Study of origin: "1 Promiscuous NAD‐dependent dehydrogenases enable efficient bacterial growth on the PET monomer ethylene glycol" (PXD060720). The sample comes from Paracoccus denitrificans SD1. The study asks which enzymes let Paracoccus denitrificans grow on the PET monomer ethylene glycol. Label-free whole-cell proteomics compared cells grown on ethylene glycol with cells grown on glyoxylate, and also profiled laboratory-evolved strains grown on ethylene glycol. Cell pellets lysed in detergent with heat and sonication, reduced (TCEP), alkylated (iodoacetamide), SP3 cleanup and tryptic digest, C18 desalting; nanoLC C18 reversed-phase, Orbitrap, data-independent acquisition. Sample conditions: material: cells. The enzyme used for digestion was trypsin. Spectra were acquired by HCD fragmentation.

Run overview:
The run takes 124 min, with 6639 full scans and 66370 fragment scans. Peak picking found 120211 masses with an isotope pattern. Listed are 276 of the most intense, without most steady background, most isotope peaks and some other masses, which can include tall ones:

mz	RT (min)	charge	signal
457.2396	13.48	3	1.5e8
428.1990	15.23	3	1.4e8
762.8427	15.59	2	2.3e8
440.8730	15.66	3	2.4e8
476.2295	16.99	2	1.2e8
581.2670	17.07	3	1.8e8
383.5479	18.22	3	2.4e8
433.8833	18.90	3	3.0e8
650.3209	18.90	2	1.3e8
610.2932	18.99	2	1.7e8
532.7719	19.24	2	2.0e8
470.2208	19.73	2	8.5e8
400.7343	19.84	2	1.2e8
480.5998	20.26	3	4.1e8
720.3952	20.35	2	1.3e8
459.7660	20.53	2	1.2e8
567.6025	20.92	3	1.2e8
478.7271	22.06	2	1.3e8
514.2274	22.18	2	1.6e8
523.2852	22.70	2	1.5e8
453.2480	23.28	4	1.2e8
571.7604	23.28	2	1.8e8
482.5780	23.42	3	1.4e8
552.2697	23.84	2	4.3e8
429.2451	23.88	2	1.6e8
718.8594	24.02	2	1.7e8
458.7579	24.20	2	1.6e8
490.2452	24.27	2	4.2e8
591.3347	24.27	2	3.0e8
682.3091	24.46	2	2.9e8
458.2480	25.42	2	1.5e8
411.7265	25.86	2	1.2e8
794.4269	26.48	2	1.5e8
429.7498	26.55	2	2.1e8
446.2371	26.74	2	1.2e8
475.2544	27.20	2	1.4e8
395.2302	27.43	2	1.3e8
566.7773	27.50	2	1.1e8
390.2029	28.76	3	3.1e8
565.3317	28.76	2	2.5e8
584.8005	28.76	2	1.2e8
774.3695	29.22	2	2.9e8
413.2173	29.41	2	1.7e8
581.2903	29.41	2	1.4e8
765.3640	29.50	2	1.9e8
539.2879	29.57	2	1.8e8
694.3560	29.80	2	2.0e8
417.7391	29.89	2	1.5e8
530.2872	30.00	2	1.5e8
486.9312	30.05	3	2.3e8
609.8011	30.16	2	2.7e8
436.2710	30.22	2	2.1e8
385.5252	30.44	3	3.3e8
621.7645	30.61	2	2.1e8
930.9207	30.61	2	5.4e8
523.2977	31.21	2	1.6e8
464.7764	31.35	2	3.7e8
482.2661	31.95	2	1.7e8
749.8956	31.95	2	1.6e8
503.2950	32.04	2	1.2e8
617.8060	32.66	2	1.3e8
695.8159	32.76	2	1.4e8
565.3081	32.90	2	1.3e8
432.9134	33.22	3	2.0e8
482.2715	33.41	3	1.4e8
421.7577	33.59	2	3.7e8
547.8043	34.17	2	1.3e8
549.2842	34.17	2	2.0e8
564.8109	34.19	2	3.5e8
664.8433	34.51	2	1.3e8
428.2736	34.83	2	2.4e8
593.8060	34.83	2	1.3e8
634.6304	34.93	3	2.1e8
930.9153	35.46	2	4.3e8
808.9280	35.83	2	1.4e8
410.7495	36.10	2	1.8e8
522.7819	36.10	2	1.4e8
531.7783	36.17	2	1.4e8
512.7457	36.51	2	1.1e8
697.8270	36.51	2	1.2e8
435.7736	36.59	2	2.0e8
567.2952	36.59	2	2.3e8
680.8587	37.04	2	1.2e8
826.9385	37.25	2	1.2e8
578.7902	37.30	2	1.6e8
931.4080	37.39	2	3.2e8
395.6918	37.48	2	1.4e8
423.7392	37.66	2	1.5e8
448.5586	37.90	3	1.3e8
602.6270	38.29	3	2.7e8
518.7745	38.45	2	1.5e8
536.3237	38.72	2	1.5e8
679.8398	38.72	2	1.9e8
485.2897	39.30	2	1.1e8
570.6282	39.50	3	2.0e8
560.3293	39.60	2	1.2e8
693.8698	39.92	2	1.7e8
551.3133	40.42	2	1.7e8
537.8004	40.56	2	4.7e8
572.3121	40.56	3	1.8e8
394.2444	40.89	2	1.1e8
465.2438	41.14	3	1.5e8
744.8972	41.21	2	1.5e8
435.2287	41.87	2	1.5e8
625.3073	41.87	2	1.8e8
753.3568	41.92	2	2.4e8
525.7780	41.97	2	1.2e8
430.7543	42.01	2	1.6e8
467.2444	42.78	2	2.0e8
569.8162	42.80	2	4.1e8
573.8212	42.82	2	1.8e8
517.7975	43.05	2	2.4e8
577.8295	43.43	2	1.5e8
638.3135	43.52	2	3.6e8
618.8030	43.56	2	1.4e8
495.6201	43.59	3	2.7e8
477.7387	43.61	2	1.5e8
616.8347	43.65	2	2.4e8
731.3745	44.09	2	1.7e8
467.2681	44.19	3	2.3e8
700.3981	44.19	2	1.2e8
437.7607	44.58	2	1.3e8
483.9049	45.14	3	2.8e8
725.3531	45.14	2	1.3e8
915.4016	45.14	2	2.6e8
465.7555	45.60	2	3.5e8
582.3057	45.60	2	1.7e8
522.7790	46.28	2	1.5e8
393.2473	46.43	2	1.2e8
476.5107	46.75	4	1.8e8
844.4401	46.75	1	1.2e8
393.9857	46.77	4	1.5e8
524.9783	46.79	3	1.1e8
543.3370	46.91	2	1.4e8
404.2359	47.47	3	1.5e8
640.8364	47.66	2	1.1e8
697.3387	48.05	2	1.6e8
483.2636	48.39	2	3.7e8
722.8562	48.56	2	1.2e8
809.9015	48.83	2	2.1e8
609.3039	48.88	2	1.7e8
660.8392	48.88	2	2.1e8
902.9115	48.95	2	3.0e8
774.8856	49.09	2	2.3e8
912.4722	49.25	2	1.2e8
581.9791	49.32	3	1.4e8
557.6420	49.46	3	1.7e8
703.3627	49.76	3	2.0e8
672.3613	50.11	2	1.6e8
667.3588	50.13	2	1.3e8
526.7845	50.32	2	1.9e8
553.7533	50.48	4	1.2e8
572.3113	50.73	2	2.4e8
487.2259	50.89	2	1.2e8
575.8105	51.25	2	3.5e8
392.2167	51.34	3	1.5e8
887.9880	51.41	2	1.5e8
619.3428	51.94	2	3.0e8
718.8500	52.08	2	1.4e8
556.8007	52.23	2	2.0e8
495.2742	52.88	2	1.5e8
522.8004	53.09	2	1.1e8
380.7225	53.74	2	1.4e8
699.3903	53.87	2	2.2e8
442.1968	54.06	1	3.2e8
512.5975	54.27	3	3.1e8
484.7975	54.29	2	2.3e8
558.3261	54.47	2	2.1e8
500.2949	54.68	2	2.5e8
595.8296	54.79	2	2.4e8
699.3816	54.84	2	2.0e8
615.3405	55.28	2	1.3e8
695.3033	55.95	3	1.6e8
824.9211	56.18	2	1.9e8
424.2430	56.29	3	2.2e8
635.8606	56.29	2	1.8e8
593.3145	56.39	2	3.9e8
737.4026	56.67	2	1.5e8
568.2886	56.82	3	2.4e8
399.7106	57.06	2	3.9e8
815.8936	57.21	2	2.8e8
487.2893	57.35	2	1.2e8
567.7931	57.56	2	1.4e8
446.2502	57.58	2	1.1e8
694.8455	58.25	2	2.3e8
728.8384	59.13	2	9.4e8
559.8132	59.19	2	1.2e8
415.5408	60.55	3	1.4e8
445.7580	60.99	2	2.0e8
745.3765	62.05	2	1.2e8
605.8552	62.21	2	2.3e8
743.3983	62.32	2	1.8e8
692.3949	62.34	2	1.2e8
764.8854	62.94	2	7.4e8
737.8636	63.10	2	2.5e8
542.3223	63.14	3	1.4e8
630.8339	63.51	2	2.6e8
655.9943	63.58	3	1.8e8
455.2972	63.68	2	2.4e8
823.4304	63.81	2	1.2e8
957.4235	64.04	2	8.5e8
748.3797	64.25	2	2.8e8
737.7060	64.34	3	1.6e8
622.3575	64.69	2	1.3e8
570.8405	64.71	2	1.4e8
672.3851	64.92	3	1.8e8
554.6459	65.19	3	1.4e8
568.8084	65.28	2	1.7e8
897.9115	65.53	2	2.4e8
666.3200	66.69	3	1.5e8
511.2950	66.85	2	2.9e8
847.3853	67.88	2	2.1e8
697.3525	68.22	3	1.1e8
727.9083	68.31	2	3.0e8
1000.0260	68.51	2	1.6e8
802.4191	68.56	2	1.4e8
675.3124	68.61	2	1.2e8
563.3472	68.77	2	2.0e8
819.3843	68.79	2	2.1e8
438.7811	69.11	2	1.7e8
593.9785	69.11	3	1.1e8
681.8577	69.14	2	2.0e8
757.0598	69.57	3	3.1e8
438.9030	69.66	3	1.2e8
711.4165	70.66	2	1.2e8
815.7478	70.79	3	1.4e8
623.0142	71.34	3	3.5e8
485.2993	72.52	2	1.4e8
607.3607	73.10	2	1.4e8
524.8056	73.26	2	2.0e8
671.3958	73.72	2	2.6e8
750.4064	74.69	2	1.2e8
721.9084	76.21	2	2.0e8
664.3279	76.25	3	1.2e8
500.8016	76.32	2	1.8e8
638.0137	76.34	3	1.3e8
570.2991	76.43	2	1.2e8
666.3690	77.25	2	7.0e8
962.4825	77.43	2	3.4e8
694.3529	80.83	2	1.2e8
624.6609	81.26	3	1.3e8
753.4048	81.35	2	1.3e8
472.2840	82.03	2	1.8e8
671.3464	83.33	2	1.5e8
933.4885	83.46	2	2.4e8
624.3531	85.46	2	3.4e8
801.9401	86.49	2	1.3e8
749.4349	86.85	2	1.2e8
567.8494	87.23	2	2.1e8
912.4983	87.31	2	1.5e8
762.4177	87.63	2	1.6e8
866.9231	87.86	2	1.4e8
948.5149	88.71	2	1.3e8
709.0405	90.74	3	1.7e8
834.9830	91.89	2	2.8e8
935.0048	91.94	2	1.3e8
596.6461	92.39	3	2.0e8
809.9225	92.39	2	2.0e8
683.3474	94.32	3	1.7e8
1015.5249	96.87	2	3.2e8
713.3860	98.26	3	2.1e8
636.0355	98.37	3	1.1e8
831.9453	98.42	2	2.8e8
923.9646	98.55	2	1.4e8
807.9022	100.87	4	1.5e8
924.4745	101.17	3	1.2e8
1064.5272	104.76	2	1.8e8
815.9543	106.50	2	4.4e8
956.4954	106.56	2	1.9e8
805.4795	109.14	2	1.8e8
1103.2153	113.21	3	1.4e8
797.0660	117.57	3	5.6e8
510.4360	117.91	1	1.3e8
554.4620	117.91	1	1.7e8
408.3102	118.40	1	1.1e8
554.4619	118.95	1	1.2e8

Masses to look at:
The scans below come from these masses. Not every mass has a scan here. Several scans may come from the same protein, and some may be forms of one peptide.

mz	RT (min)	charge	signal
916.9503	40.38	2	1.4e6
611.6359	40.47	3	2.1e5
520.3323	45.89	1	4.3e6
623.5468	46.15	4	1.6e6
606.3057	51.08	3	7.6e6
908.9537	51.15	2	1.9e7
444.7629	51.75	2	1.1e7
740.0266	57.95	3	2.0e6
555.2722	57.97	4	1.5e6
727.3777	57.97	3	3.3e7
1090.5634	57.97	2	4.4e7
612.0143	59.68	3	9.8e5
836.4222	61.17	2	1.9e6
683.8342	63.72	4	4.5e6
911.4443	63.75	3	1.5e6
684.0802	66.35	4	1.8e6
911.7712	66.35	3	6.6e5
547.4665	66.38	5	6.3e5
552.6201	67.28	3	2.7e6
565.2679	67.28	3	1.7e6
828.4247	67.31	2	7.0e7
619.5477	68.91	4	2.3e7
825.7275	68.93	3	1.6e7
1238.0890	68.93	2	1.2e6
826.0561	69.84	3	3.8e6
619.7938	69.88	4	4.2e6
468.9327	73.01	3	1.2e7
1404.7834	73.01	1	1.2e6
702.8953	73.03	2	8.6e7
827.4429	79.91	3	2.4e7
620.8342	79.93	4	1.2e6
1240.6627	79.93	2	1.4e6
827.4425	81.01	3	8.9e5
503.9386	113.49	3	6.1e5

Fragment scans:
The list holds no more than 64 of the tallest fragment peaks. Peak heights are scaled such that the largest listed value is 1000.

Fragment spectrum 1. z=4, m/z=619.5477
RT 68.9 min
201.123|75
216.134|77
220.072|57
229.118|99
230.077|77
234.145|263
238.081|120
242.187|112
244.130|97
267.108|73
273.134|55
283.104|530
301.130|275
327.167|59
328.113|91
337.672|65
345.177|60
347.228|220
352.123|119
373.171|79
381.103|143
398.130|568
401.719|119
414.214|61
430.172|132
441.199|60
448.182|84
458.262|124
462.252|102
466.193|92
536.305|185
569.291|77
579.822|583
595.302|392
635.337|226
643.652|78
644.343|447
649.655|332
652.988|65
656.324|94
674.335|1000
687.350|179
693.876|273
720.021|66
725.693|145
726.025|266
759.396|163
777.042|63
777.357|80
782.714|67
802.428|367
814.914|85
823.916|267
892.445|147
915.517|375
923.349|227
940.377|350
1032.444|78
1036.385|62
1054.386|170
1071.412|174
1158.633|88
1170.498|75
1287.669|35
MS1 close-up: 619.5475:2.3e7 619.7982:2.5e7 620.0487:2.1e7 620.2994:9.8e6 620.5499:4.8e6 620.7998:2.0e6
Peak identities: y2 (234.15), y3 (347.23), y4 (462.25), y6 (674.34), y6++ (337.67), y7 (802.43), y7++ (401.72), y8 (915.52), y8++ (458.26), y10++ (536.31), y11 (1158.63), y11++ (579.82), y12 (1287.67), y12++ (644.34), y13++ (693.88), y14++ (759.40), y15++ (823.92), y16++ (892.45), y16+++ (595.30), y17+++ (649.66), y18+++ (687.35), y19+++ (725.69), y21+++ (782.71), y2-H2O (216.13), y6-H2O (656.32), y12-H2O++ (635.34), y15-H2O++ (814.91), b3-H2O (283.10), b4-H2O (398.13), b8-H2O (940.38), b9-H2O (1071.41), b10-H2O (1170.50), int. LS (201.12), int. DL (229.12), int. ND (230.08), int. IK (242.19), int. SGV (244.13), int. HE (267.11), int. YH-CO (273.13), int. YH (301.13), int. PDD (328.11), int. VESG (373.17), int. LYH (414.21), int. YHE (430.17), int. PDDL (441.20), y19+++ M+1 (726.03)
Possible identities: {"EGNDLYHEMVESGVIKPDDLSK": 0.99}
Source protein: ATP synthase subunit beta (atpD, A1B8P0)

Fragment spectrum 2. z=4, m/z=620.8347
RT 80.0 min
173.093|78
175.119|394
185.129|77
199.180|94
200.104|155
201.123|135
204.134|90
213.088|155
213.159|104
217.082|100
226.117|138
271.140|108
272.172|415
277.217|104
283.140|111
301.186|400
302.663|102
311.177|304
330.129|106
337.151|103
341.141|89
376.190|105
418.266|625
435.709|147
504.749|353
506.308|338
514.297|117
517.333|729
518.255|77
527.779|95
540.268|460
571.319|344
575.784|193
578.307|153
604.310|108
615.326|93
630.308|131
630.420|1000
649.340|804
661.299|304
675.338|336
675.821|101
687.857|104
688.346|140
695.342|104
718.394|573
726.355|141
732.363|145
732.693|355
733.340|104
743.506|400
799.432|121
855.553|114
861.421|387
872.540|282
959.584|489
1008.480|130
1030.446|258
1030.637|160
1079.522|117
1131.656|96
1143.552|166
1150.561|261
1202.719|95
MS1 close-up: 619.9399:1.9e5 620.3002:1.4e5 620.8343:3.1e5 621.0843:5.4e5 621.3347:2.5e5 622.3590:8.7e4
Peak identities: y4 (418.27), y5 (517.33), y6 (630.42), y7 (743.51), y8 (872.54), y9 (959.58), y11 (1131.66), y12 (1202.72), b2 (185.13), b5 (578.31), b6 (649.34), b8 (861.42), b9 (1008.48), b9++ (504.75), b10 (1079.52), b10++ (540.27), b11 (1150.56), b11++ (575.78), b13++ (675.34), y4-NH3++ (201.12), int. AT (173.09), int. QA (200.10), int. PD (213.09), int. LV (213.16), int. SE (217.08), int. AAQ (271.14)
Possible identities: {"AIHQQAPDFAAQATASEILVTGIK": 0.99}
Source protein: ATP synthase subunit beta (atpD, A1B8P0)

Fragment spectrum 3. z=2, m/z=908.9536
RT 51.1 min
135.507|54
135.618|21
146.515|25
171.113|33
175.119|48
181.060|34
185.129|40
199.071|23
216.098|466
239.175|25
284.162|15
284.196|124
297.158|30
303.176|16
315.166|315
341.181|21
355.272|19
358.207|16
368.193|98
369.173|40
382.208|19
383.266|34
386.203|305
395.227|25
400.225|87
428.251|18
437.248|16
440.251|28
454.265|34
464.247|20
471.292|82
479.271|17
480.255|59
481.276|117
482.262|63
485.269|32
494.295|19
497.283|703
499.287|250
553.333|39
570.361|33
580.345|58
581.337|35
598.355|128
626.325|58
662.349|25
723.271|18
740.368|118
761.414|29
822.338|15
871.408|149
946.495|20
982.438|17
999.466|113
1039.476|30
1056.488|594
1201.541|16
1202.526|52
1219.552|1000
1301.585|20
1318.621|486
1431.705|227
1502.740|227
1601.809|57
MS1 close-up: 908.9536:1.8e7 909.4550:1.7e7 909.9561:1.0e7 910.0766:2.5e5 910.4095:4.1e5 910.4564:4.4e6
Peak identities: y1 (175.12), y3 (303.18), y4 (400.23), y5 (497.28), y6 (626.33), y7 (740.37), y8 (871.41), y9 (999.47), y10 (1056.49), y11 (1219.55), y12 (1318.62), y13 (1431.71), y14 (1502.74), y15 (1601.81), b2 (216.10), b3 (315.17), b4 (386.20), b5 (499.29), b6 (598.36), b7 (761.41), b9 (946.50), y5-NH3 (480.26), y9-NH3 (982.44), y11-H2O (1201.54), y11-NH3 (1202.53), y12-NH3 (1301.59), b2-NH3 (199.07), b3-H2O (297.16), b4-H2O (368.19), b4-NH3 (369.17), b5-H2O (481.28), b5-NH3 (482.26), b6-H2O (580.35), a4 (358.21), a5 (471.29), a6 (570.36), int. VA (171.11), int. AL (185.13), int. VAL (284.20), int. VALV (383.27)
Possible identities: {"SQVALVYGQMNEPPGAR": 0.99}
Source protein: ATP synthase subunit beta (atpD, A1B8P0)

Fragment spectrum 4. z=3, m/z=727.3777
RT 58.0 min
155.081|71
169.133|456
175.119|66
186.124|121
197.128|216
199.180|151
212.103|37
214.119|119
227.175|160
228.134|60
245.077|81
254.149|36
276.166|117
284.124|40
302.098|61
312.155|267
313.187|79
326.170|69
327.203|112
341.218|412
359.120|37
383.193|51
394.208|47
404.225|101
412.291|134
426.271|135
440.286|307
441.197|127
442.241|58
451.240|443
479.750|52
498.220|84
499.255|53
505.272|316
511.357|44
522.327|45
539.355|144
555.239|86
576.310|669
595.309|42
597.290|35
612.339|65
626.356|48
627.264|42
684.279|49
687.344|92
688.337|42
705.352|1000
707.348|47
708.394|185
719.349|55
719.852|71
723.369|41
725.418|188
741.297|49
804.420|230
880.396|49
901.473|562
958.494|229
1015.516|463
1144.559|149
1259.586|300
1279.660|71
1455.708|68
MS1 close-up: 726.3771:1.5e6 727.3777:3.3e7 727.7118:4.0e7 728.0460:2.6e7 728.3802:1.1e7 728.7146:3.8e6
Peak identities: y1 (175.12), y2 (276.17), y3 (404.23), y4 (505.27), y5 (576.31), y6 (705.35), y7 (804.42), y8 (901.47), y8++ (451.24), y9 (958.49), y9++ (479.75), y10 (1015.52), y11 (1144.56), y12 (1259.59), y14 (1455.71), b2 (227.18), b3 (341.22), b4 (440.29), b5 (539.36), b7 (725.42), b13 (1279.66), y6-H2O (687.34), y10-H2O++ (499.26), y14-H2O++ (719.35), b5-NH3 (522.33), b7-NH3 (708.39), a2 (199.18), a4 (412.29), a5 (511.36), int. GP (155.08), int. PV-CO (169.13), int. NV-CO (186.12), int. PV (197.13), int. GGP (212.10), int. NV (214.12), int. LN (228.13), int. DE (245.08), int. GPV (254.15), int. GEP (284.12), int. DEG (302.10), int. PVD (312.16), int. NVV (313.19), int. EPV (326.17), int. LNV (327.20), int. DEGG (359.12), int. VGEP (383.19), int. LNVV (426.27), int. EPVD (441.20), int. PVDEG (498.22), int. PVDEGG (555.24), y14-H2O++ M+1 (719.85)
Possible identities: {"ILNVVGEPVDEGGPVEATQTR": 0.99}
Source protein: ATP synthase subunit beta (atpD, A1B8P0)

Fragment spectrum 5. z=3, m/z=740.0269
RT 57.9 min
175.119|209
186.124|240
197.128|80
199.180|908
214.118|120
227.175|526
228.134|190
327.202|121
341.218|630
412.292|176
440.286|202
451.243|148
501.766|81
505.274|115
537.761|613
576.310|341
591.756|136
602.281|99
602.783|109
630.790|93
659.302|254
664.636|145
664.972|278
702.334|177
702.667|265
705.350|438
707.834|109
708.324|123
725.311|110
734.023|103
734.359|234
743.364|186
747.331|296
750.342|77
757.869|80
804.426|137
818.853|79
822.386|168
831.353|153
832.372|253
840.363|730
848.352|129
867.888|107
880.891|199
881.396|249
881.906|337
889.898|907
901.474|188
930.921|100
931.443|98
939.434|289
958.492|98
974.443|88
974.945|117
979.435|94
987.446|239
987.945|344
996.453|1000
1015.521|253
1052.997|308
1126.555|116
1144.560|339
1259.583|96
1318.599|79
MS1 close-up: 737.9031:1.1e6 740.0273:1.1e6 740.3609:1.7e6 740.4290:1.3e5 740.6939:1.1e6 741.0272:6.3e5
Against scan 4, the neutral mass is about 37.95 Da heavier. Recurring here: scan 4's y6, y7, y8, y8++, y9, y10, y11 and y12.
Peak identities: y1 (175.12), y4 (505.27), y5 (576.31), y6 (705.35), y7 (804.43), y8 (901.47), y8++ (451.24), y9 (958.49), y10 (1015.52), y11 (1144.56), y12 (1259.58), y16++ (840.36), y17++ (889.90), y18++ (939.43), y19++ (996.45), y19+++ (664.64), y20++ (1053.00), y20+++ (702.33), b2 (227.18), b3 (341.22), b4 (440.29), y11-H2O (1126.56), y16-H2O++ (831.35), y17-H2O++ (880.89), y18-NH3++ (930.92), y19-H2O++ (987.45), y19-NH3++ (987.95), a2 (199.18), a4 (412.29), parent-H2O+++ (734.02), parent-NH3+++ (734.36), int. NV-CO (186.12), int. PV (197.13), int. NV (214.12), int. LN (228.13), int. LNV (327.20), y19+++ M+1 (664.97), y20+++ M+1 (702.67), y17-H2O++ M+1 (881.40)
Possible identities: {"ILNVVGEPVDEGGPVEATQTR, carrying a calcium ion in place of two protons (+37.947 Da) at an undetermined site": 0.90}
Source protein: ATP synthase subunit beta (atpD, A1B8P0)

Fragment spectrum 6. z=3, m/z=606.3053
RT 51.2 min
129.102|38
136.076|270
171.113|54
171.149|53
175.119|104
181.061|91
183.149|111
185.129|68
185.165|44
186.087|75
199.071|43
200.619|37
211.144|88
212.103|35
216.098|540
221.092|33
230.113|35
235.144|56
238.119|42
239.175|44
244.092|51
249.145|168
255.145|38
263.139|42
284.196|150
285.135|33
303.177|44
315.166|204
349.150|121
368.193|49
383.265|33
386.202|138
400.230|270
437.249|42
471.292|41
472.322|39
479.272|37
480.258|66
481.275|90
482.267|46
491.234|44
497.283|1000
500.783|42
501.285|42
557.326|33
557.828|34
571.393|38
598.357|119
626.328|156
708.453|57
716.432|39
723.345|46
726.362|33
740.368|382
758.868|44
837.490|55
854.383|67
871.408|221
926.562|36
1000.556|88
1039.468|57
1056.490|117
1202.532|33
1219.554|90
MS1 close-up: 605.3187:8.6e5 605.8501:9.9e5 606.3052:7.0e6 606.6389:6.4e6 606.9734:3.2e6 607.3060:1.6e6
Same neutral mass as scan 3, in a different charge state and at about the same time. Shared peaks include that scan's y3, y4, y5, y6, y7, y8, y10 and y11.
Peak identities: y1 (175.12), y3 (303.18), y4 (400.23), y4++ (200.62), y5 (497.28), y5++ (249.15), y6 (626.33), y7 (740.37), y8 (871.41), y10 (1056.49), y11 (1219.55), b2 (216.10), b3 (315.17), b4 (386.20), b6 (598.36), y5-NH3 (480.26), y7-NH3 (723.35), y8-NH3 (854.38), y9-H2O++ (491.23), y10-NH3 (1039.47), y11-NH3 (1202.53), b2-NH3 (199.07), b4-H2O (368.19), b5-H2O (481.28), int. VA (171.11), int. AL (185.13), int. GQ (186.09), int. YG (221.09), int. VY-CO (235.14), int. NE (244.09), int. VY (263.14), int. VAL (284.20), int. YGQ (349.15), int. VALV (383.27), imm. Y (136.08)
Possible identities: {"SQVALVYGQMNEPPGAR": 0.99}
Source protein: ATP synthase subunit beta (atpD, A1B8P0)

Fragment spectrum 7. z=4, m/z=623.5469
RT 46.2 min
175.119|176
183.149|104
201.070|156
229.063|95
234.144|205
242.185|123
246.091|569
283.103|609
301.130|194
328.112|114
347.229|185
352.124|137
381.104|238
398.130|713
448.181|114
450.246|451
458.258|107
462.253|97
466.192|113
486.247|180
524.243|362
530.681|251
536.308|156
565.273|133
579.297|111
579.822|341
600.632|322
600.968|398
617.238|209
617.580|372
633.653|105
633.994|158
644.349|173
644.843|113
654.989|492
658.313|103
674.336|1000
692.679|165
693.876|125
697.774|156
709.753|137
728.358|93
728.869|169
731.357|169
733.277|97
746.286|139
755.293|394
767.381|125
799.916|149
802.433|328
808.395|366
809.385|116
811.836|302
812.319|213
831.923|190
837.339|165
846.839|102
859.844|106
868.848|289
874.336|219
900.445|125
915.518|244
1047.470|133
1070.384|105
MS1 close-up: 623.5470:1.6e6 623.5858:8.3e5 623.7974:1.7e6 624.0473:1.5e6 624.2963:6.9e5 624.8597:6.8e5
Relative to scan 1, this peptide measures about 16.00 Da heavier. The peaks in common include scan 1's y6, y7, y8, y8++, y10++, y11++, y12++ and y13++. Moved by the same mass, divided by the ion's charge: that scan's y15++ to 831.92, y16++ to 900.45, y16+++ to 600.63, y17+++ to 654.99, y18+++ to 692.68.
Peak identities: y2 (234.14), y3 (347.23), y4 (462.25), y6 (674.34), y7 (802.43), y8 (915.52), y8++ (458.26), y10++ (536.31), y11++ (579.82), y12++ (644.35), y13++ (693.88), y15++ (831.92), y16++ (900.45), y16+++ (600.63), y17+++ (654.99), y18+++ (692.68), y15-CH4SO++ (799.92), b3-H2O (283.10), b4-H2O (398.13), b7-NH3 (812.32), int. IK (242.19), int. YH (301.13), int. PDD (328.11), y16+++ M+1 (600.97)
Possible identities: {"EGNDLYHEM(ox)VESGVIKPDDLSK": 0.99}
Source protein: ATP synthase subunit beta (atpD, A1B8P0)

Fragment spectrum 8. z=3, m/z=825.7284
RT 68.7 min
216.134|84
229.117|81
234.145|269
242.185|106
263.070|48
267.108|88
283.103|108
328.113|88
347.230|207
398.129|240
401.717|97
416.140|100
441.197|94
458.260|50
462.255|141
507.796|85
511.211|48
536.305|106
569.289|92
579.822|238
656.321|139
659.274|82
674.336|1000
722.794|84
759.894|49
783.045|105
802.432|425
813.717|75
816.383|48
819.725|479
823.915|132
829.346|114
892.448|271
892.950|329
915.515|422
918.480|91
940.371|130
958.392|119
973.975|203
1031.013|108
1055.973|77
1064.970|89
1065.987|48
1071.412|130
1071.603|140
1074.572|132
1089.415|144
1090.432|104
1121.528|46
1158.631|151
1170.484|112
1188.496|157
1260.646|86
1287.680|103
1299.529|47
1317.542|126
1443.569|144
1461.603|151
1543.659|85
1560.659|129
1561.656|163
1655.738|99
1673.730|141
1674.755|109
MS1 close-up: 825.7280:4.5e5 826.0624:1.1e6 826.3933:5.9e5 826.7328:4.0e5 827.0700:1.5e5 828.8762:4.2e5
The same neutral mass as scan 1, at another charge and at about the same time. Shared peaks include that scan's y8, y8++, y10++, y11, y11++, y12, y15++ and y16++.
Peak identities: y2 (234.15), y3 (347.23), y4 (462.26), y6 (674.34), y7 (802.43), y7++ (401.72), y8 (915.52), y8++ (458.26), y9++ (507.80), y10 (1071.60), y10++ (536.31), y11 (1158.63), y11++ (579.82), y12 (1287.68), y15++ (823.92), y16++ (892.45), y17++ (973.98), b4 (416.14), b7 (829.35), b8 (958.39), b9 (1089.42), b10 (1188.50), b11 (1317.54), b11++ (659.27), b13 (1461.60), b14 (1560.66), b15 (1673.73), b19++ (1064.97), b20++ (1121.53), y2-H2O (216.13), y6-H2O (656.32), b3-H2O (283.10), b4-H2O (398.13), b5-H2O (511.21), b8-H2O (940.37), b9-H2O (1071.41), b10-H2O (1170.48), b11-H2O (1299.53), b13-H2O (1443.57), b13-NH3++ (722.79), b15-H2O (1655.74), b19-H2O++ (1055.97), parent-H2O+++ (819.73), int. DL (229.12), int. IK (242.19), int. HE (267.11), int. PDD (328.11), int. PDDL (441.20), y16++ M+1 (892.95), b14 M+1 (1561.66)
Possible identities: {"EGNDLYHEMVESGVIKPDDLSK": 0.99}
Source protein: ATP synthase subunit beta (atpD, A1B8P0)

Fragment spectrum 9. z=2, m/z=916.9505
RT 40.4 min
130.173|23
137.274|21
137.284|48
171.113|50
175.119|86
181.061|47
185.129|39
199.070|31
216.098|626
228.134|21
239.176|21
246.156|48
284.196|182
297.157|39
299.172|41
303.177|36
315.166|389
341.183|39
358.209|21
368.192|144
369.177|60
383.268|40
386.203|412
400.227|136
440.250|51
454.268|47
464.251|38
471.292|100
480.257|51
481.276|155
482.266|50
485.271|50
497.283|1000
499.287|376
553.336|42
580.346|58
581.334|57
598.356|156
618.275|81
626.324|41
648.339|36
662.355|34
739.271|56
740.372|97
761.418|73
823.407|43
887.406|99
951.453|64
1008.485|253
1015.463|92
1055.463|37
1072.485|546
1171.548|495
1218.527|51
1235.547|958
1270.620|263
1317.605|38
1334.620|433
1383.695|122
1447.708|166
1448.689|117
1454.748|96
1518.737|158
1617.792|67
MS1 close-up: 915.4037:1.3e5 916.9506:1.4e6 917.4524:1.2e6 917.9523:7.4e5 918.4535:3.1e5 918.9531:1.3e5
Compared with scan 6, the neutral mass is about 15.99 Da heavier. Shared peaks include scan 6's b4, b6, y1, y3, y4, y5, y6 and y7. Moved by the same mass: that scan's y8 to 887.41, y10 to 1072.49, y11 to 1235.55.
Peak identities: y1 (175.12), y2 (246.16), y3 (303.18), y4 (400.23), y5 (497.28), y6 (626.32), y7 (740.37), y8 (887.41), y9 (1015.46), y10 (1072.49), y11 (1235.55), y11++ (618.28), y12 (1334.62), y13 (1447.71), y14 (1518.74), y15 (1617.79), b2 (216.10), b3 (315.17), b4 (386.20), b5 (499.29), b6 (598.36), b7 (761.42), y5-NH3 (480.26), y8-CH4SO (823.41), y10-CH4SO (1008.49), y10-NH3 (1055.46), y11-CH4SO (1171.55), y11-NH3 (1218.53), y12-CH4SO (1270.62), y13-CH4SO (1383.70), y14-CH4SO (1454.75), b2-NH3 (199.07), b3-H2O (297.16), b4-H2O (368.19), b4-NH3 (369.18), b5-H2O (481.28), b5-NH3 (482.27), b6-H2O (580.35), b6-NH3 (581.33), a4 (358.21), a5 (471.29), int. VA (171.11), int. AL (185.13), int. QV (228.13), int. VAL (284.20), int. QVA (299.17), int. VALV (383.27)
Possible identities: {"SQVALVYGQM(ox)NEPPGAR": 0.99}
Source protein: ATP synthase subunit beta (atpD, A1B8P0)

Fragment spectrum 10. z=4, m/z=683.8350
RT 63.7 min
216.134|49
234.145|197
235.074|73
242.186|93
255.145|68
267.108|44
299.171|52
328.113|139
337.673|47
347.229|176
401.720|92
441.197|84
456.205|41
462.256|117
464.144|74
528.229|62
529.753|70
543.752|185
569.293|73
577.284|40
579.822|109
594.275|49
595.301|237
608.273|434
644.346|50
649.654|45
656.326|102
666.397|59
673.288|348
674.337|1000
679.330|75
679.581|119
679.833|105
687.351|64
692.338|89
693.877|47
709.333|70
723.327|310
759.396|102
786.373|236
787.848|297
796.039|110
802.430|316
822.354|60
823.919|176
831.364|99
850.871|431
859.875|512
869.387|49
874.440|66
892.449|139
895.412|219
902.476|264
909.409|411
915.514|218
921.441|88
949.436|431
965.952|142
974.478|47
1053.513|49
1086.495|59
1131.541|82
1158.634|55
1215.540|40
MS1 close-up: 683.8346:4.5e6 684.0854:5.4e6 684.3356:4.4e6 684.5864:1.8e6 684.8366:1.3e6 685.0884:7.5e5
Compared with scan 8, the neutral mass is about 257.15 Da heavier. The peaks in common include that scan's y6, y7, y7++, y8, y11, y11++, y15++ and y16++. Moved by the same mass, divided by the ion's charge: scan 8's b4 to 673.29 (b6 here), b7 to 1086.50 (b9 here), b8 to 1215.54 (b10 here), b11++ to 787.85 (b13++ here).
Peak identities: y2 (234.15), y3 (347.23), y4 (462.26), y5 (577.28), y6 (674.34), y6++ (337.67), y7 (802.43), y7++ (401.72), y8 (915.51), y11 (1158.63), y11++ (579.82), y12++ (644.35), y13++ (693.88), y14++ (759.40), y15++ (823.92), y16++ (892.45), y16+++ (595.30), y17+++ (649.65), y18+++ (687.35), b6 (673.29), b7 (786.37), b8 (949.44), b9 (1086.50), b9++ (543.75), b10 (1215.54), b10++ (608.27), b12++ (723.33), b13++ (787.85), b14++ (831.36), b15++ (859.88), b16++ (909.41), b17++ (965.95), b21+++ (796.04), y2-H2O (216.13), y6-H2O (656.33), b14-H2O++ (822.35), b15-H2O++ (850.87), a8 (921.44), parent-H2O++++ (679.33), parent-NH3++++ (679.58), int. IK (242.19), int. HE (267.11), int. PDD (328.11), int. PDDL (441.20), int. KPDD (456.21), int. PDDLS (528.23), parent-NH3++++ M+1 (679.83)
Possible identities: {"TREGNDLYHEMVESGVIKPDDLSK": 0.99}
Source protein: ATP synthase subunit beta (atpD, A1B8P0)

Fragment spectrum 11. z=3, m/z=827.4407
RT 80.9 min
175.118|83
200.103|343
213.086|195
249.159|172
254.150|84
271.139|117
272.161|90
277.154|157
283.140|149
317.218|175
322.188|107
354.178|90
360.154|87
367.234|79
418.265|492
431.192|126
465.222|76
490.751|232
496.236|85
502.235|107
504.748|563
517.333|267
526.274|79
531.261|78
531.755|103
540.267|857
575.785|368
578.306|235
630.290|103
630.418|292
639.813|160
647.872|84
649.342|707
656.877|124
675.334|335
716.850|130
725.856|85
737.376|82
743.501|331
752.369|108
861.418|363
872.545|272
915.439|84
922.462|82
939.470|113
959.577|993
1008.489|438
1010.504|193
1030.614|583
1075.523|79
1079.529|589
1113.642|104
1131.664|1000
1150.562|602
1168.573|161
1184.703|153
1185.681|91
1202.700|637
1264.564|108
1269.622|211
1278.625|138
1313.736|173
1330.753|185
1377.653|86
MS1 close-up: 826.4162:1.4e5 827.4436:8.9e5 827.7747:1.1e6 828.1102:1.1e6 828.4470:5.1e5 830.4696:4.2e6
Same neutral mass as scan 2, in a different charge state. Shared peaks include scan 2's y4, y5, y6, y7, y8, y9, y11 and y12.
Peak identities: y3 (317.22), y4 (418.27), y5 (517.33), y6 (630.42), y7 (743.50), y8 (872.55), y9 (959.58), y10 (1030.61), y11 (1131.66), y12 (1202.70), y13 (1330.75), b3 (322.19), b5 (578.31), b6 (649.34), b8 (861.42), b9 (1008.49), b9++ (504.75), b10 (1079.53), b10++ (540.27), b11 (1150.56), b11++ (575.79), b12 (1278.63), b12++ (639.81), b13++ (675.33), b14++ (725.86), y11-H2O (1113.64), y12-NH3 (1185.68), y13-NH3 (1313.74), y13-H2O++ (656.88), b9-NH3++ (496.24), b10-H2O++ (531.26), b10-NH3++ (531.76), b14-H2O++ (716.85), b15-H2O++ (752.37), int. QA (200.10), int. PD (213.09), int. TGI-H2O (254.15), int. AAQ (271.14), int. TGI (272.16), int. PDF (360.15), int. APDF (431.19), int. HQQA (465.22), int. PDFAAQ (630.29)
Possible identities: {"AIHQQAPDFAAQATASEILVTGIK": 0.99}
Source protein: ATP synthase subunit beta (atpD, A1B8P0)

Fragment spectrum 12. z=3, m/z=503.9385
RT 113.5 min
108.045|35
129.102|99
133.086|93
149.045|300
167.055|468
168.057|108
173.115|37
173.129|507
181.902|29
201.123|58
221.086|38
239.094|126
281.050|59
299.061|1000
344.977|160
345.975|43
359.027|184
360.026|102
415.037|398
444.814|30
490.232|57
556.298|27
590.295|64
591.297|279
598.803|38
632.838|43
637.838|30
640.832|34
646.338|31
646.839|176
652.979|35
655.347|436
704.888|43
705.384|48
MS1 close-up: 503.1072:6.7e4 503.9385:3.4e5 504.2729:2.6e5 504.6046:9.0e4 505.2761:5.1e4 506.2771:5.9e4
Peak identities: no assignments
Possible identities: unidentified

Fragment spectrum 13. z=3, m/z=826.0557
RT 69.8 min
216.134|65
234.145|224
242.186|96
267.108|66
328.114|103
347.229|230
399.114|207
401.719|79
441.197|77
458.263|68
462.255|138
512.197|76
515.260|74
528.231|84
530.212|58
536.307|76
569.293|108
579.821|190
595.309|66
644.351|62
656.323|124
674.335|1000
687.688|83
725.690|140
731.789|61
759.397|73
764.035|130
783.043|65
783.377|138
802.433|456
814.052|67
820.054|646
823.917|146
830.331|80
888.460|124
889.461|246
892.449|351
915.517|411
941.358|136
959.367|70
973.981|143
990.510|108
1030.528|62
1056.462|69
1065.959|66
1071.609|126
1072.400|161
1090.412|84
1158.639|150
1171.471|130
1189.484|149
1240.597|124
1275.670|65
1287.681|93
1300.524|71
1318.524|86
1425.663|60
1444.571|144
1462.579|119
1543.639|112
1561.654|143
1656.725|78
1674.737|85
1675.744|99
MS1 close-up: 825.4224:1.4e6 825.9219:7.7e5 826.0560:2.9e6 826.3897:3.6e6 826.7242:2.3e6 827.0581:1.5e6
Compared with scan 8, the neutral mass is about 0.98 Da heavier. Recurring here: scan 8's y10, y10++, y11, y11++, y12, y15++, y16++ and y17++. Shifted by that mass: that scan's b7 to 830.33, b8 to 959.37, b9 to 1090.41, b10 to 1189.48, b11 to 1318.52.
Peak identities: y2 (234.15), y3 (347.23), y4 (462.26), y6 (674.34), y7 (802.43), y7++ (401.72), y8 (915.52), y8++ (458.26), y10 (1071.61), y10++ (536.31), y11 (1158.64), y11++ (579.82), y12 (1287.68), y12++ (644.35), y14++ (759.40), y15++ (823.92), y16++ (892.45), y17++ (973.98), y18++ (1030.53), y19+++ (725.69), y20+++ (764.04), y21+++ (783.04), b5 (530.21), b7 (830.33), b8 (959.37), b9 (1090.41), b10 (1189.48), b11 (1318.52), b13 (1462.58), b13++ (731.79), b14 (1561.65), b15 (1674.74), y2-H2O (216.13), y6-H2O (656.32), b4-H2O (399.11), b5-H2O (512.20), b8-H2O (941.36), b9-H2O (1072.40), b10-H2O (1171.47), b11-H2O (1300.52), b13-H2O (1444.57), b14-H2O (1543.64), b15-H2O (1656.73), b19-H2O++ (1056.46), parent-H2O+++ (820.05), int. IK (242.19), int. HE (267.11), int. PDD (328.11), int. PDDL (441.20), int. PDDLS (528.23), y21+++ M+1 (783.38), b15 M+1 (1675.74)
Possible identities: {"EGN(deam)DLYHEMVESGVIKPDDLSK": 0.95}
Source protein: ATP synthase subunit beta (atpD, A1B8P0)

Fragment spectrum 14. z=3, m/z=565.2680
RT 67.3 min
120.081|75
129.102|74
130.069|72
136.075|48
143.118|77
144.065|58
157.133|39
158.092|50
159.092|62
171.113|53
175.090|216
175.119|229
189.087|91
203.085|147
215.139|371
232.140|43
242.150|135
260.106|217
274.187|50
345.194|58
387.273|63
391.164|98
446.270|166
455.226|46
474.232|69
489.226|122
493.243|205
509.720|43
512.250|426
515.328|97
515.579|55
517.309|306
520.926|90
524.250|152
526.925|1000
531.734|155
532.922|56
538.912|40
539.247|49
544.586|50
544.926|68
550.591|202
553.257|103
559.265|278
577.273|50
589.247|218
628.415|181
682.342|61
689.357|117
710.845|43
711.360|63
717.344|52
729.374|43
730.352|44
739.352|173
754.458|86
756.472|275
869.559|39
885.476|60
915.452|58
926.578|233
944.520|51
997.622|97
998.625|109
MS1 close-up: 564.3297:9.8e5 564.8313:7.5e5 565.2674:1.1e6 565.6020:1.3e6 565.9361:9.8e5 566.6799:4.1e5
Peak identities: no assignments
Possible identities: unassigned

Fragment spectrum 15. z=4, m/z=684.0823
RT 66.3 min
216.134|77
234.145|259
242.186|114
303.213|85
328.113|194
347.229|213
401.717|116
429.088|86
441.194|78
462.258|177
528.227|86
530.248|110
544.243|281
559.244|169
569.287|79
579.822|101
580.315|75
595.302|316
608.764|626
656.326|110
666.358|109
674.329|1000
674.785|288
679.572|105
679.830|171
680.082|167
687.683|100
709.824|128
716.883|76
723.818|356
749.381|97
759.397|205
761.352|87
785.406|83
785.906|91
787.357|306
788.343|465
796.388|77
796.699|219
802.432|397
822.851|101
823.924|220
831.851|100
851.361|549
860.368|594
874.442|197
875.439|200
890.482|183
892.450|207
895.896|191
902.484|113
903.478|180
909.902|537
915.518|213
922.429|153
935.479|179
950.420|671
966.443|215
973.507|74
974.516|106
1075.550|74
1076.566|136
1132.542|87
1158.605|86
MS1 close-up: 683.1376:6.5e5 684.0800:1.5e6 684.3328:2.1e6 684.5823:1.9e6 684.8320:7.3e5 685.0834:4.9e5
Compared with scan 10, this peptide measures about 0.99 Da heavier. Shared peaks include scan 10's y7, y7++, y8, y11++, y14++, y15++, y16++ and y16+++. Moved by the same mass, divided by the ion's charge: that scan's b7 to 787.36, b8 to 950.42, b9++ to 544.24, b10++ to 608.76, b12++ to 723.82.
Peak identities: y2 (234.15), y3 (347.23), y4 (462.26), y6 (674.33), y7 (802.43), y7++ (401.72), y8 (915.52), y11++ (579.82), y14++ (759.40), y15++ (823.92), y16++ (892.45), y16+++ (595.30), b5 (559.24), b7 (787.36), b8 (950.42), b9++ (544.24), b10++ (608.76), b12++ (723.82), b13++ (788.34), b14++ (831.85), b15++ (860.37), b16++ (909.90), b17++ (966.44), y2-H2O (216.13), y6-H2O (656.33), y7-NH3 (785.41), b14-H2O++ (822.85), b15-H2O++ (851.36), a8 (922.43), parent-H2O++++ (679.57), parent-NH3++++ (679.83), int. IK (242.19), int. PDD (328.11), int. PDDLS (528.23), parent-NH3++++ M+1 (680.08)
Possible identities: {"TREGN(deam)DLYHEMVESGVIKPDDLSK": 0.95}
Source protein: ATP synthase subunit beta (atpD, A1B8P0)

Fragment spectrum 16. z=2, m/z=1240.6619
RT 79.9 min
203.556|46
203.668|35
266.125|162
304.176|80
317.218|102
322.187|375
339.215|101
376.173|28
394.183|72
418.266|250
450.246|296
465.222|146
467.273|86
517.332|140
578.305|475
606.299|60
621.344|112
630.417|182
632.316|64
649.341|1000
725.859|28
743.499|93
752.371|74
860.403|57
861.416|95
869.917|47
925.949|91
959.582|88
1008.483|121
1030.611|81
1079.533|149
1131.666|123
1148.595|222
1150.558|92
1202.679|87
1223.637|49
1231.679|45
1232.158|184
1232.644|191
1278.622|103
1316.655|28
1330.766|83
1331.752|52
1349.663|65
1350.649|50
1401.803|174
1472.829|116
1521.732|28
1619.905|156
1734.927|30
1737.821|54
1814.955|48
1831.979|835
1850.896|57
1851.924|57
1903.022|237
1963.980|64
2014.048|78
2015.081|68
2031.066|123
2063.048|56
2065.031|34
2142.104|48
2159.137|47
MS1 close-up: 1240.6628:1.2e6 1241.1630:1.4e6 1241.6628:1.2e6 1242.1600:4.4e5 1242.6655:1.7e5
Same neutral mass as scan 2, at another charge and at about the same time. The peaks in common include scan 2's b10, b11, y4, y5, y6, y7, y9 and y11.
Peak identities: y3 (317.22), y4 (418.27), y5 (517.33), y6 (630.42), y7 (743.50), y9 (959.58), y10 (1030.61), y11 (1131.67), y12 (1202.68), y13 (1330.77), y14 (1401.80), y15 (1472.83), y16 (1619.91), y17 (1734.93), y18 (1831.98), y19 (1903.02), y20 (2031.07), y21 (2159.14), y22++ (1148.60), b3 (322.19), b4 (450.25), b5 (578.31), b6 (649.34), b8 (861.42), b9 (1008.48), b10 (1079.53), b11 (1150.56), b12 (1278.62), b13 (1349.66), b14++ (725.86), b15 (1521.73), b17 (1737.82), b18 (1850.90), b18++ (925.95), b19 (1963.98), b20 (2063.05), y18-NH3 (1814.96), y20-NH3 (2014.05), y21-NH3 (2142.10), b3-H2O (304.18), b6-NH3 (632.32), b15-H2O++ (752.37), b17-H2O++ (860.40), a6 (621.34), parent-H2O++ (1231.68), parent-NH3++ (1232.16), int. HQ (266.13), int. HQQ (394.18), int. HQQA (465.22)
Possible identities: {"AIHQQAPDFAAQATASEILVTGIK": 0.99}
Source protein: ATP synthase subunit beta (atpD, A1B8P0)

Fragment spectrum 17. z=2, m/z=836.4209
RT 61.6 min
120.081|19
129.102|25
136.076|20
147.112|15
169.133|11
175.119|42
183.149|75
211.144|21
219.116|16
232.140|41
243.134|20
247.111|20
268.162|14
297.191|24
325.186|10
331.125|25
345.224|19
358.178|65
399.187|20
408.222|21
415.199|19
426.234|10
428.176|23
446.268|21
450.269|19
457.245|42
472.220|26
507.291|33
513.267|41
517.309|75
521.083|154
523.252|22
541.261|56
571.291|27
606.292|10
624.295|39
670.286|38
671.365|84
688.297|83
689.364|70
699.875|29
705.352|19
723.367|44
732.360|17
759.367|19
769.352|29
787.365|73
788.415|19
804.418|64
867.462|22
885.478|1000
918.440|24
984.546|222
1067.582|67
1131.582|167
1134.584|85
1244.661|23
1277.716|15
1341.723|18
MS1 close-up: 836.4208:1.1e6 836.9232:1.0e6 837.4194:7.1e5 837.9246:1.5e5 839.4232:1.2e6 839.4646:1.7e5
Peak identities: y1 (175.12), y2 (232.14), y3 (345.22), y4 (446.27), y5 (517.31), y7 (689.36), y9 (885.48), y10 (984.55), y11 (1131.58), y12 (1244.66), y13 (1341.72), y13++ (671.37), y14++ (699.88), b4 (331.13), b5 (428.18), b6 (541.26), b7 (688.30), b8 (787.37), y9-H2O (867.46), y11-CH4SO (1067.58), y13-CH4SO (1277.72), b6-H2O (523.25), b7-CH4SO (624.30), b7-H2O (670.29), b8-CH4SO (723.37), b8-H2O (769.35), a6 (513.27), a8 (759.37), parent-CH4SO++ (804.42), int. PI-CO (183.15), int. PI (211.14), int. M(ox)V-CO (219.12), int. M(ox)V (247.11), int. GGPI (325.19), int. PIM(ox) (358.18), int. GPIM(ox) (415.20), int. PIM(ox)V (457.25)
Possible identities: {"DTGGPIM(ox)VPVGDATLGR": 0.99}
Source protein: ATP synthase subunit beta (atpD, A1B8P0)

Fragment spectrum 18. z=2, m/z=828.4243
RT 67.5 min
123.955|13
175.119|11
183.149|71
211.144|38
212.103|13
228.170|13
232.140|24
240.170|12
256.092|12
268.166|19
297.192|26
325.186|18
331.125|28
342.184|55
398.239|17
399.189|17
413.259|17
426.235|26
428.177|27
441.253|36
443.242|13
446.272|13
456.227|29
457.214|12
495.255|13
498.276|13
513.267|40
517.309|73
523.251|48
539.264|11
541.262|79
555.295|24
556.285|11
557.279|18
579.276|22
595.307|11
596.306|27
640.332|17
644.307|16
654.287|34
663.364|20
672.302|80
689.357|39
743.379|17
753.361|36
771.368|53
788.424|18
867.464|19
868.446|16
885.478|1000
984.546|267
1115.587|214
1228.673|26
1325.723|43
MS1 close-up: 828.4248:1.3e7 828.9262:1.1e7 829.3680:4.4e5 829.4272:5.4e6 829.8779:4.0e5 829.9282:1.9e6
Relative to scan 17, this peptide measures about 15.99 Da lighter. Shared peaks include that scan's b6, y1, y2, y4, y5, y7, y9 and y10. Shifted by that mass: scan 17's b7 to 672.30, b8 to 771.37, y11 to 1115.59, y12 to 1228.67, y13 to 1325.72.
Peak identities: y1 (175.12), y2 (232.14), y4 (446.27), y5 (517.31), y7 (689.36), y8 (788.42), y9 (885.48), y9++ (443.24), y10 (984.55), y11 (1115.59), y12 (1228.67), y13 (1325.72), y13++ (663.36), b4 (331.13), b5 (428.18), b6 (541.26), b7 (672.30), b8 (771.37), y9-H2O (867.46), y9-NH3 (868.45), b3-H2O (256.09), b6-H2O (523.25), b7-H2O (654.29), b8-H2O (753.36), a6 (513.27), a7 (644.31), a8 (743.38), int. PI-CO (183.15), int. PI (211.14), int. GGP (212.10), int. GPI (268.17), int. GGPI (325.19), int. PIM (342.18), int. PIMV (441.25)
Possible identities: {"DTGGPIMVPVGDATLGR": 0.99}
Source protein: ATP synthase subunit beta (atpD, A1B8P0)

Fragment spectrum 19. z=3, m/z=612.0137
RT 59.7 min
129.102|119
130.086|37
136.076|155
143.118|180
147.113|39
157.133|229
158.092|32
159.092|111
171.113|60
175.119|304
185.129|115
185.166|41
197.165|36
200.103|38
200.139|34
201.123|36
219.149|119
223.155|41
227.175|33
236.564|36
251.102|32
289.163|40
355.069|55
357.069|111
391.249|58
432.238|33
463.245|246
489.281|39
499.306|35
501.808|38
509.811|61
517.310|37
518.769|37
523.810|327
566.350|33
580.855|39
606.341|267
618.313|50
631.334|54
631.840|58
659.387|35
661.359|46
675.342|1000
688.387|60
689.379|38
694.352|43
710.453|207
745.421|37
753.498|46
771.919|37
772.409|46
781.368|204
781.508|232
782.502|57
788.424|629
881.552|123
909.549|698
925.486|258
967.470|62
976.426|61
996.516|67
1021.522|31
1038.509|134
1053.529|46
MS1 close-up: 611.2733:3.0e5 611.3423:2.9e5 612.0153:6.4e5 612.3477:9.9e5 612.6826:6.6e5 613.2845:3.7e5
Peak identities: y1 (175.12), y4 (489.28), y5 (618.31), y6 (675.34), y7 (788.42), y8 (925.49), y8++ (463.25), y9 (1053.53), b6 (710.45), b7++ (391.25), b8 (909.55), b9++ (523.81), y1-NH3 (158.09), y9-NH3++ (518.77), b14-H2O++ (771.92), b14-NH3++ (772.41), a8 (881.55), parent-NH3+++ (606.34), int. VA-CO (143.12), int. VA (171.11), int. AQ (200.10), int. TV (201.12)
Possible identities: {"RLVLEVAQHLGENTVR": 0.99}
Source protein: ATP synthase subunit beta (atpD, A1B8P0)

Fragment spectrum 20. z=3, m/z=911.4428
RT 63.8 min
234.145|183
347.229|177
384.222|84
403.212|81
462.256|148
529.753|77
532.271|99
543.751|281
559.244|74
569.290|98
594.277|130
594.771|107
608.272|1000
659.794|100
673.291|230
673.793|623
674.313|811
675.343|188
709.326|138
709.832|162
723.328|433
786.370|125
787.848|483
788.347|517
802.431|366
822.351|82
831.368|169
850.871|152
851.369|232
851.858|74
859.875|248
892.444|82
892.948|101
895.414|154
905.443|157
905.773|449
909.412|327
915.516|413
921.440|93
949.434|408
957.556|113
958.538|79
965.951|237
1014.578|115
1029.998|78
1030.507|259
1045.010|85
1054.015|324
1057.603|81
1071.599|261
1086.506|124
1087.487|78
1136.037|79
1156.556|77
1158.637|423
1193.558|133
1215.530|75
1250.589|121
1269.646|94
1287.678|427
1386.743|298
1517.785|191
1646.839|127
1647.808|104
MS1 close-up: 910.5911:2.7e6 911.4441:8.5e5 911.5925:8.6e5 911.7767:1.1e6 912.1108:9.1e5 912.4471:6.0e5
The same neutral mass as scan 10, in a different charge state and at about the same time. Shared peaks include that scan's b17++, y2, y3, y4, y7, y8, y11 and y16++.
Peak identities: y2 (234.15), y3 (347.23), y4 (462.26), y7 (802.43), y8 (915.52), y9 (1014.58), y10 (1071.60), y11 (1158.64), y12 (1287.68), y13 (1386.74), y14 (1517.79), y15 (1646.84), y16++ (892.44), b6 (673.29), b7 (786.37), b8 (949.43), b9 (1086.51), b9++ (543.75), b10 (1215.53), b10++ (608.27), b11++ (673.79), b12++ (723.33), b13++ (787.85), b14++ (831.37), b15++ (859.88), b16++ (909.41), b17++ (965.95), b18++ (1030.00), b20++ (1136.04), b21++ (1193.56), b14-H2O++ (822.35), b15-H2O++ (850.87), b15-NH3++ (851.37), a8 (921.44), parent-H2O+++ (905.44), parent-NH3+++ (905.77), b13++ M+1 (788.35), y16++ M+1 (892.95)
Possible identities: {"TREGNDLYHEMVESGVIKPDDLSK": 0.99}
Source protein: ATP synthase subunit beta (atpD, A1B8P0)

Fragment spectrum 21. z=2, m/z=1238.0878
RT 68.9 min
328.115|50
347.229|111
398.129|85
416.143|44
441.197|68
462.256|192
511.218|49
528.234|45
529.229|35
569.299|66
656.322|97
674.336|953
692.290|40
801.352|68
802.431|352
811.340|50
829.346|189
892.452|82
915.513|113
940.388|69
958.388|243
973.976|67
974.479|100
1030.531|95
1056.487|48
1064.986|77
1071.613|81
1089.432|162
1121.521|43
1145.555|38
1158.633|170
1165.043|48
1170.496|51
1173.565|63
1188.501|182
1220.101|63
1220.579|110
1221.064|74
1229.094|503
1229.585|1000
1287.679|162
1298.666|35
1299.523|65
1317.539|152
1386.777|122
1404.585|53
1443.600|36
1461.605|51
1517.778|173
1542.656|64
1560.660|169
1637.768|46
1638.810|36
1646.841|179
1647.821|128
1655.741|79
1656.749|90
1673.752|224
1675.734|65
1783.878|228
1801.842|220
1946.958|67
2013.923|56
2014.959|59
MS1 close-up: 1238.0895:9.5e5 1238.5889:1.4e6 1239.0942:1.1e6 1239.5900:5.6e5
The same neutral mass as scan 1, in a different charge state and at about the same time. Recurring here: scan 1's y3, y4, y6, y7, y8, y11, y12 and y16++.
Peak identities: y3 (347.23), y4 (462.26), y6 (674.34), y7 (802.43), y8 (915.51), y10 (1071.61), y11 (1158.63), y12 (1287.68), y14 (1517.78), y15 (1646.84), y16 (1783.88), y16++ (892.45), y17 (1946.96), y17++ (973.98), y18++ (1030.53), y21++ (1173.57), b4 (416.14), b5 (529.23), b6 (692.29), b7 (829.35), b8 (958.39), b9 (1089.43), b10 (1188.50), b11 (1317.54), b12 (1404.59), b13 (1461.61), b14 (1560.66), b15 (1673.75), b16 (1801.84), b18 (2013.92), b19++ (1064.99), b20++ (1121.52), b21++ (1165.04), y6-H2O (656.32), b4-H2O (398.13), b5-H2O (511.22), b7-H2O (811.34), b8-H2O (940.39), b10-H2O (1170.50), b11-H2O (1299.52), b13-H2O (1443.60), b14-H2O (1542.66), b15-H2O (1655.74), b15-NH3 (1656.75), a7 (801.35), parent-H2O++ (1229.09), parent-NH3++ (1229.59), int. PDD (328.12), int. PDDL (441.20), int. PDDLS (528.23), y17++ M+1 (974.48)
Possible identities: {"EGNDLYHEMVESGVIKPDDLSK": 0.99}
Source protein: ATP synthase subunit beta (atpD, A1B8P0)

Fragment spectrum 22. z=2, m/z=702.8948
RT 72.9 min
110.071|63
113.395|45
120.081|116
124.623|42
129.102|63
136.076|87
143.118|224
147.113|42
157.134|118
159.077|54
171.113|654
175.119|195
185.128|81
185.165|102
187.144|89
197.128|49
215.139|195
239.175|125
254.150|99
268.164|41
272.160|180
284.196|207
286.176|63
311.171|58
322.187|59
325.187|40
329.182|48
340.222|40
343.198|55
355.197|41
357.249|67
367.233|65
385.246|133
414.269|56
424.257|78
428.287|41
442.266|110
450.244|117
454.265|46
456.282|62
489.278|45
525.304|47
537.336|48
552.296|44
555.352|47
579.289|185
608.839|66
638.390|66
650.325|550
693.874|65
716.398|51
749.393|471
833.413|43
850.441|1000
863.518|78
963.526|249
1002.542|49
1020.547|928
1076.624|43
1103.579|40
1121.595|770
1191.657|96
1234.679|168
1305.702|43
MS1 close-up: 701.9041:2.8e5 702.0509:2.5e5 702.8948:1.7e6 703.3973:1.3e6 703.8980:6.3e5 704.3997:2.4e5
Peak identities: y1 (175.12), y2 (322.19), y3 (450.24), y4 (579.29), y5 (650.33), y6 (749.39), y7 (850.44), y8 (963.53), y9 (1020.55), y10 (1121.60), y11 (1234.68), b2 (171.11), b3 (284.20), b4 (385.25), b5 (442.27), b6 (555.35), y7-NH3 (833.41), y9-H2O (1002.54), y10-H2O (1103.58), y10-H2O++ (552.30), y11-H2O++ (608.84), b4-H2O (367.23), b5-H2O (424.26), b6-H2O (537.34), b7-H2O (638.39), a2 (143.12), a4 (357.25), a5 (414.27), int. AL-CO (157.13), int. TG (159.08), int. AL (185.13), int. LT-CO (187.14), int. LT-H2O (197.13), int. LT (215.14), int. LTG-H2O (254.15), int. ALT-H2O (268.16), int. LTG (272.16), int. ALT (286.18), int. ALTG (343.20), imm. F (120.08)
Possible identities: {"VALTGLTVAEQFR": 0.99}
Source protein: ATP synthase subunit beta (atpD, A1B8P0)

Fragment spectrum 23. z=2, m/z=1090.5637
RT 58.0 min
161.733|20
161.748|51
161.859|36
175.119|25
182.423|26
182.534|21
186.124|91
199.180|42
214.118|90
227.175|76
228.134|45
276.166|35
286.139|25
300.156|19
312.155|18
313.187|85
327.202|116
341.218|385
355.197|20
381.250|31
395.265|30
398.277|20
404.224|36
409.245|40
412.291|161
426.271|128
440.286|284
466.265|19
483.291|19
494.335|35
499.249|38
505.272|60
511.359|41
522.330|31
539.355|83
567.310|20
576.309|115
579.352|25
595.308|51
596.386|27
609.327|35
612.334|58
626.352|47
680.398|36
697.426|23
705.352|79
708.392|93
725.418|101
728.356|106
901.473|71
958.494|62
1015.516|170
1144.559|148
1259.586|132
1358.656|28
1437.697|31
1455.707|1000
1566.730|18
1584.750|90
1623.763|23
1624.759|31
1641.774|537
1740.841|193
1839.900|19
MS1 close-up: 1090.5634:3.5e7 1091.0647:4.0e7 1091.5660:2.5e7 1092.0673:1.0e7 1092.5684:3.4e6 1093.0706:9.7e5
Same neutral mass as scan 4, in a different charge state and at about the same time. Recurring here: scan 4's y5, y6, y8, y9, y10, y11, y12 and y14.
Peak identities: y1 (175.12), y2 (276.17), y3 (404.22), y4 (505.27), y5 (576.31), y6 (705.35), y8 (901.47), y9 (958.49), y10 (1015.52), y11 (1144.56), y12 (1259.59), y13 (1358.66), y14 (1455.71), y14++ (728.36), y15 (1584.75), y16 (1641.77), y17 (1740.84), y18 (1839.90), b2 (227.18), b3 (341.22), b4 (440.29), b5 (539.36), b7 (725.42), y14-H2O (1437.70), y15-H2O (1566.73), y16-H2O (1623.76), b5-NH3 (522.33), b6-NH3 (579.35), b7-NH3 (708.39), a2 (199.18), a4 (412.29), a5 (511.36), a7 (697.43), int. NV-CO (186.12), int. NV (214.12), int. LN (228.13), int. VGE (286.14), int. VEA (300.16), int. PVD (312.16), int. NVV (313.19), int. LNV (327.20), int. LNVV (426.27), y16-H2O M+1 (1624.76)
Possible identities: {"ILNVVGEPVDEGGPVEATQTR": 0.99}
Source protein: ATP synthase subunit beta (atpD, A1B8P0)

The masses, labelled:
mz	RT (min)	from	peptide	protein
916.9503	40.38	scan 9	SQVALVYGQM(ox)NEPPGAR	atpD
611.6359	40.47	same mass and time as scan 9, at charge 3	SQVALVYGQM(ox)NEPPGAR	atpD
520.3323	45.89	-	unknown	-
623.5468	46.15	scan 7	EGNDLYHEM(ox)VESGVIKPDDLSK	atpD
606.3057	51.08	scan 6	SQVALVYGQMNEPPGAR	atpD
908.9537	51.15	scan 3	SQVALVYGQMNEPPGAR	atpD
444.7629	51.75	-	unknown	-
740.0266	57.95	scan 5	ILNVVGEPVDEGGPVEATQTR and a calcium ion in place of two protons (+37.947 Da), position not fixed by the fragments	atpD
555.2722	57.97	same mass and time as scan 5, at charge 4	ILNVVGEPVDEGGPVEATQTR plus a calcium ion in place of two protons (+37.947 Da), site not determined	atpD
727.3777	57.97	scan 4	ILNVVGEPVDEGGPVEATQTR	atpD
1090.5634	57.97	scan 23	ILNVVGEPVDEGGPVEATQTR	atpD
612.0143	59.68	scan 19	RLVLEVAQHLGENTVR	atpD
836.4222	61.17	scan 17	DTGGPIM(ox)VPVGDATLGR	atpD
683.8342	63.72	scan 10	TREGNDLYHEMVESGVIKPDDLSK	atpD
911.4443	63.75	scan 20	TREGNDLYHEMVESGVIKPDDLSK	atpD
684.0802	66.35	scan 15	TREGN(deam)DLYHEMVESGVIKPDDLSK	atpD
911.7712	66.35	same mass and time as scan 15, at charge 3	TREGN(deam)DLYHEMVESGVIKPDDLSK	atpD
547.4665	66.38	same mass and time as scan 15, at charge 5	TREGN(deam)DLYHEMVESGVIKPDDLSK	atpD
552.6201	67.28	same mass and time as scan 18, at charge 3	DTGGPIMVPVGDATLGR	atpD
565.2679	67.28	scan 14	unknown	-
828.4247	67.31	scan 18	DTGGPIMVPVGDATLGR	atpD
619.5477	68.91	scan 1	EGNDLYHEMVESGVIKPDDLSK	atpD
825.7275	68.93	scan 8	EGNDLYHEMVESGVIKPDDLSK	atpD
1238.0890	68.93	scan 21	EGNDLYHEMVESGVIKPDDLSK	atpD
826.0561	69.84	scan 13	EGN(deam)DLYHEMVESGVIKPDDLSK	atpD
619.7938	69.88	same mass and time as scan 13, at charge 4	EGN(deam)DLYHEMVESGVIKPDDLSK	atpD
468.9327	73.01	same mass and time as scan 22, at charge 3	VALTGLTVAEQFR	atpD
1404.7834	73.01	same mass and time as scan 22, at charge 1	VALTGLTVAEQFR	atpD
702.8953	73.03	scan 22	VALTGLTVAEQFR	atpD
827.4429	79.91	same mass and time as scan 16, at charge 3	AIHQQAPDFAAQATASEILVTGIK	atpD
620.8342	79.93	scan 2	AIHQQAPDFAAQATASEILVTGIK	atpD
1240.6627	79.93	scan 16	AIHQQAPDFAAQATASEILVTGIK	atpD
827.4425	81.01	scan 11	AIHQQAPDFAAQATASEILVTGIK	atpD
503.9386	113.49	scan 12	unknown	-

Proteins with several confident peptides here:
- Scans 1, 2, 3, 4, 5, 6, 7, 8, 9, 10, 11, 13, 15, 16, 17, 18, 19, 20, 21, 22 and 23: 8 peptides of ATP synthase subunit beta (atpD, A1B8P0). These scans cover residues 39-54, 72-133, 185-225 and 228-240 of its 474 residues.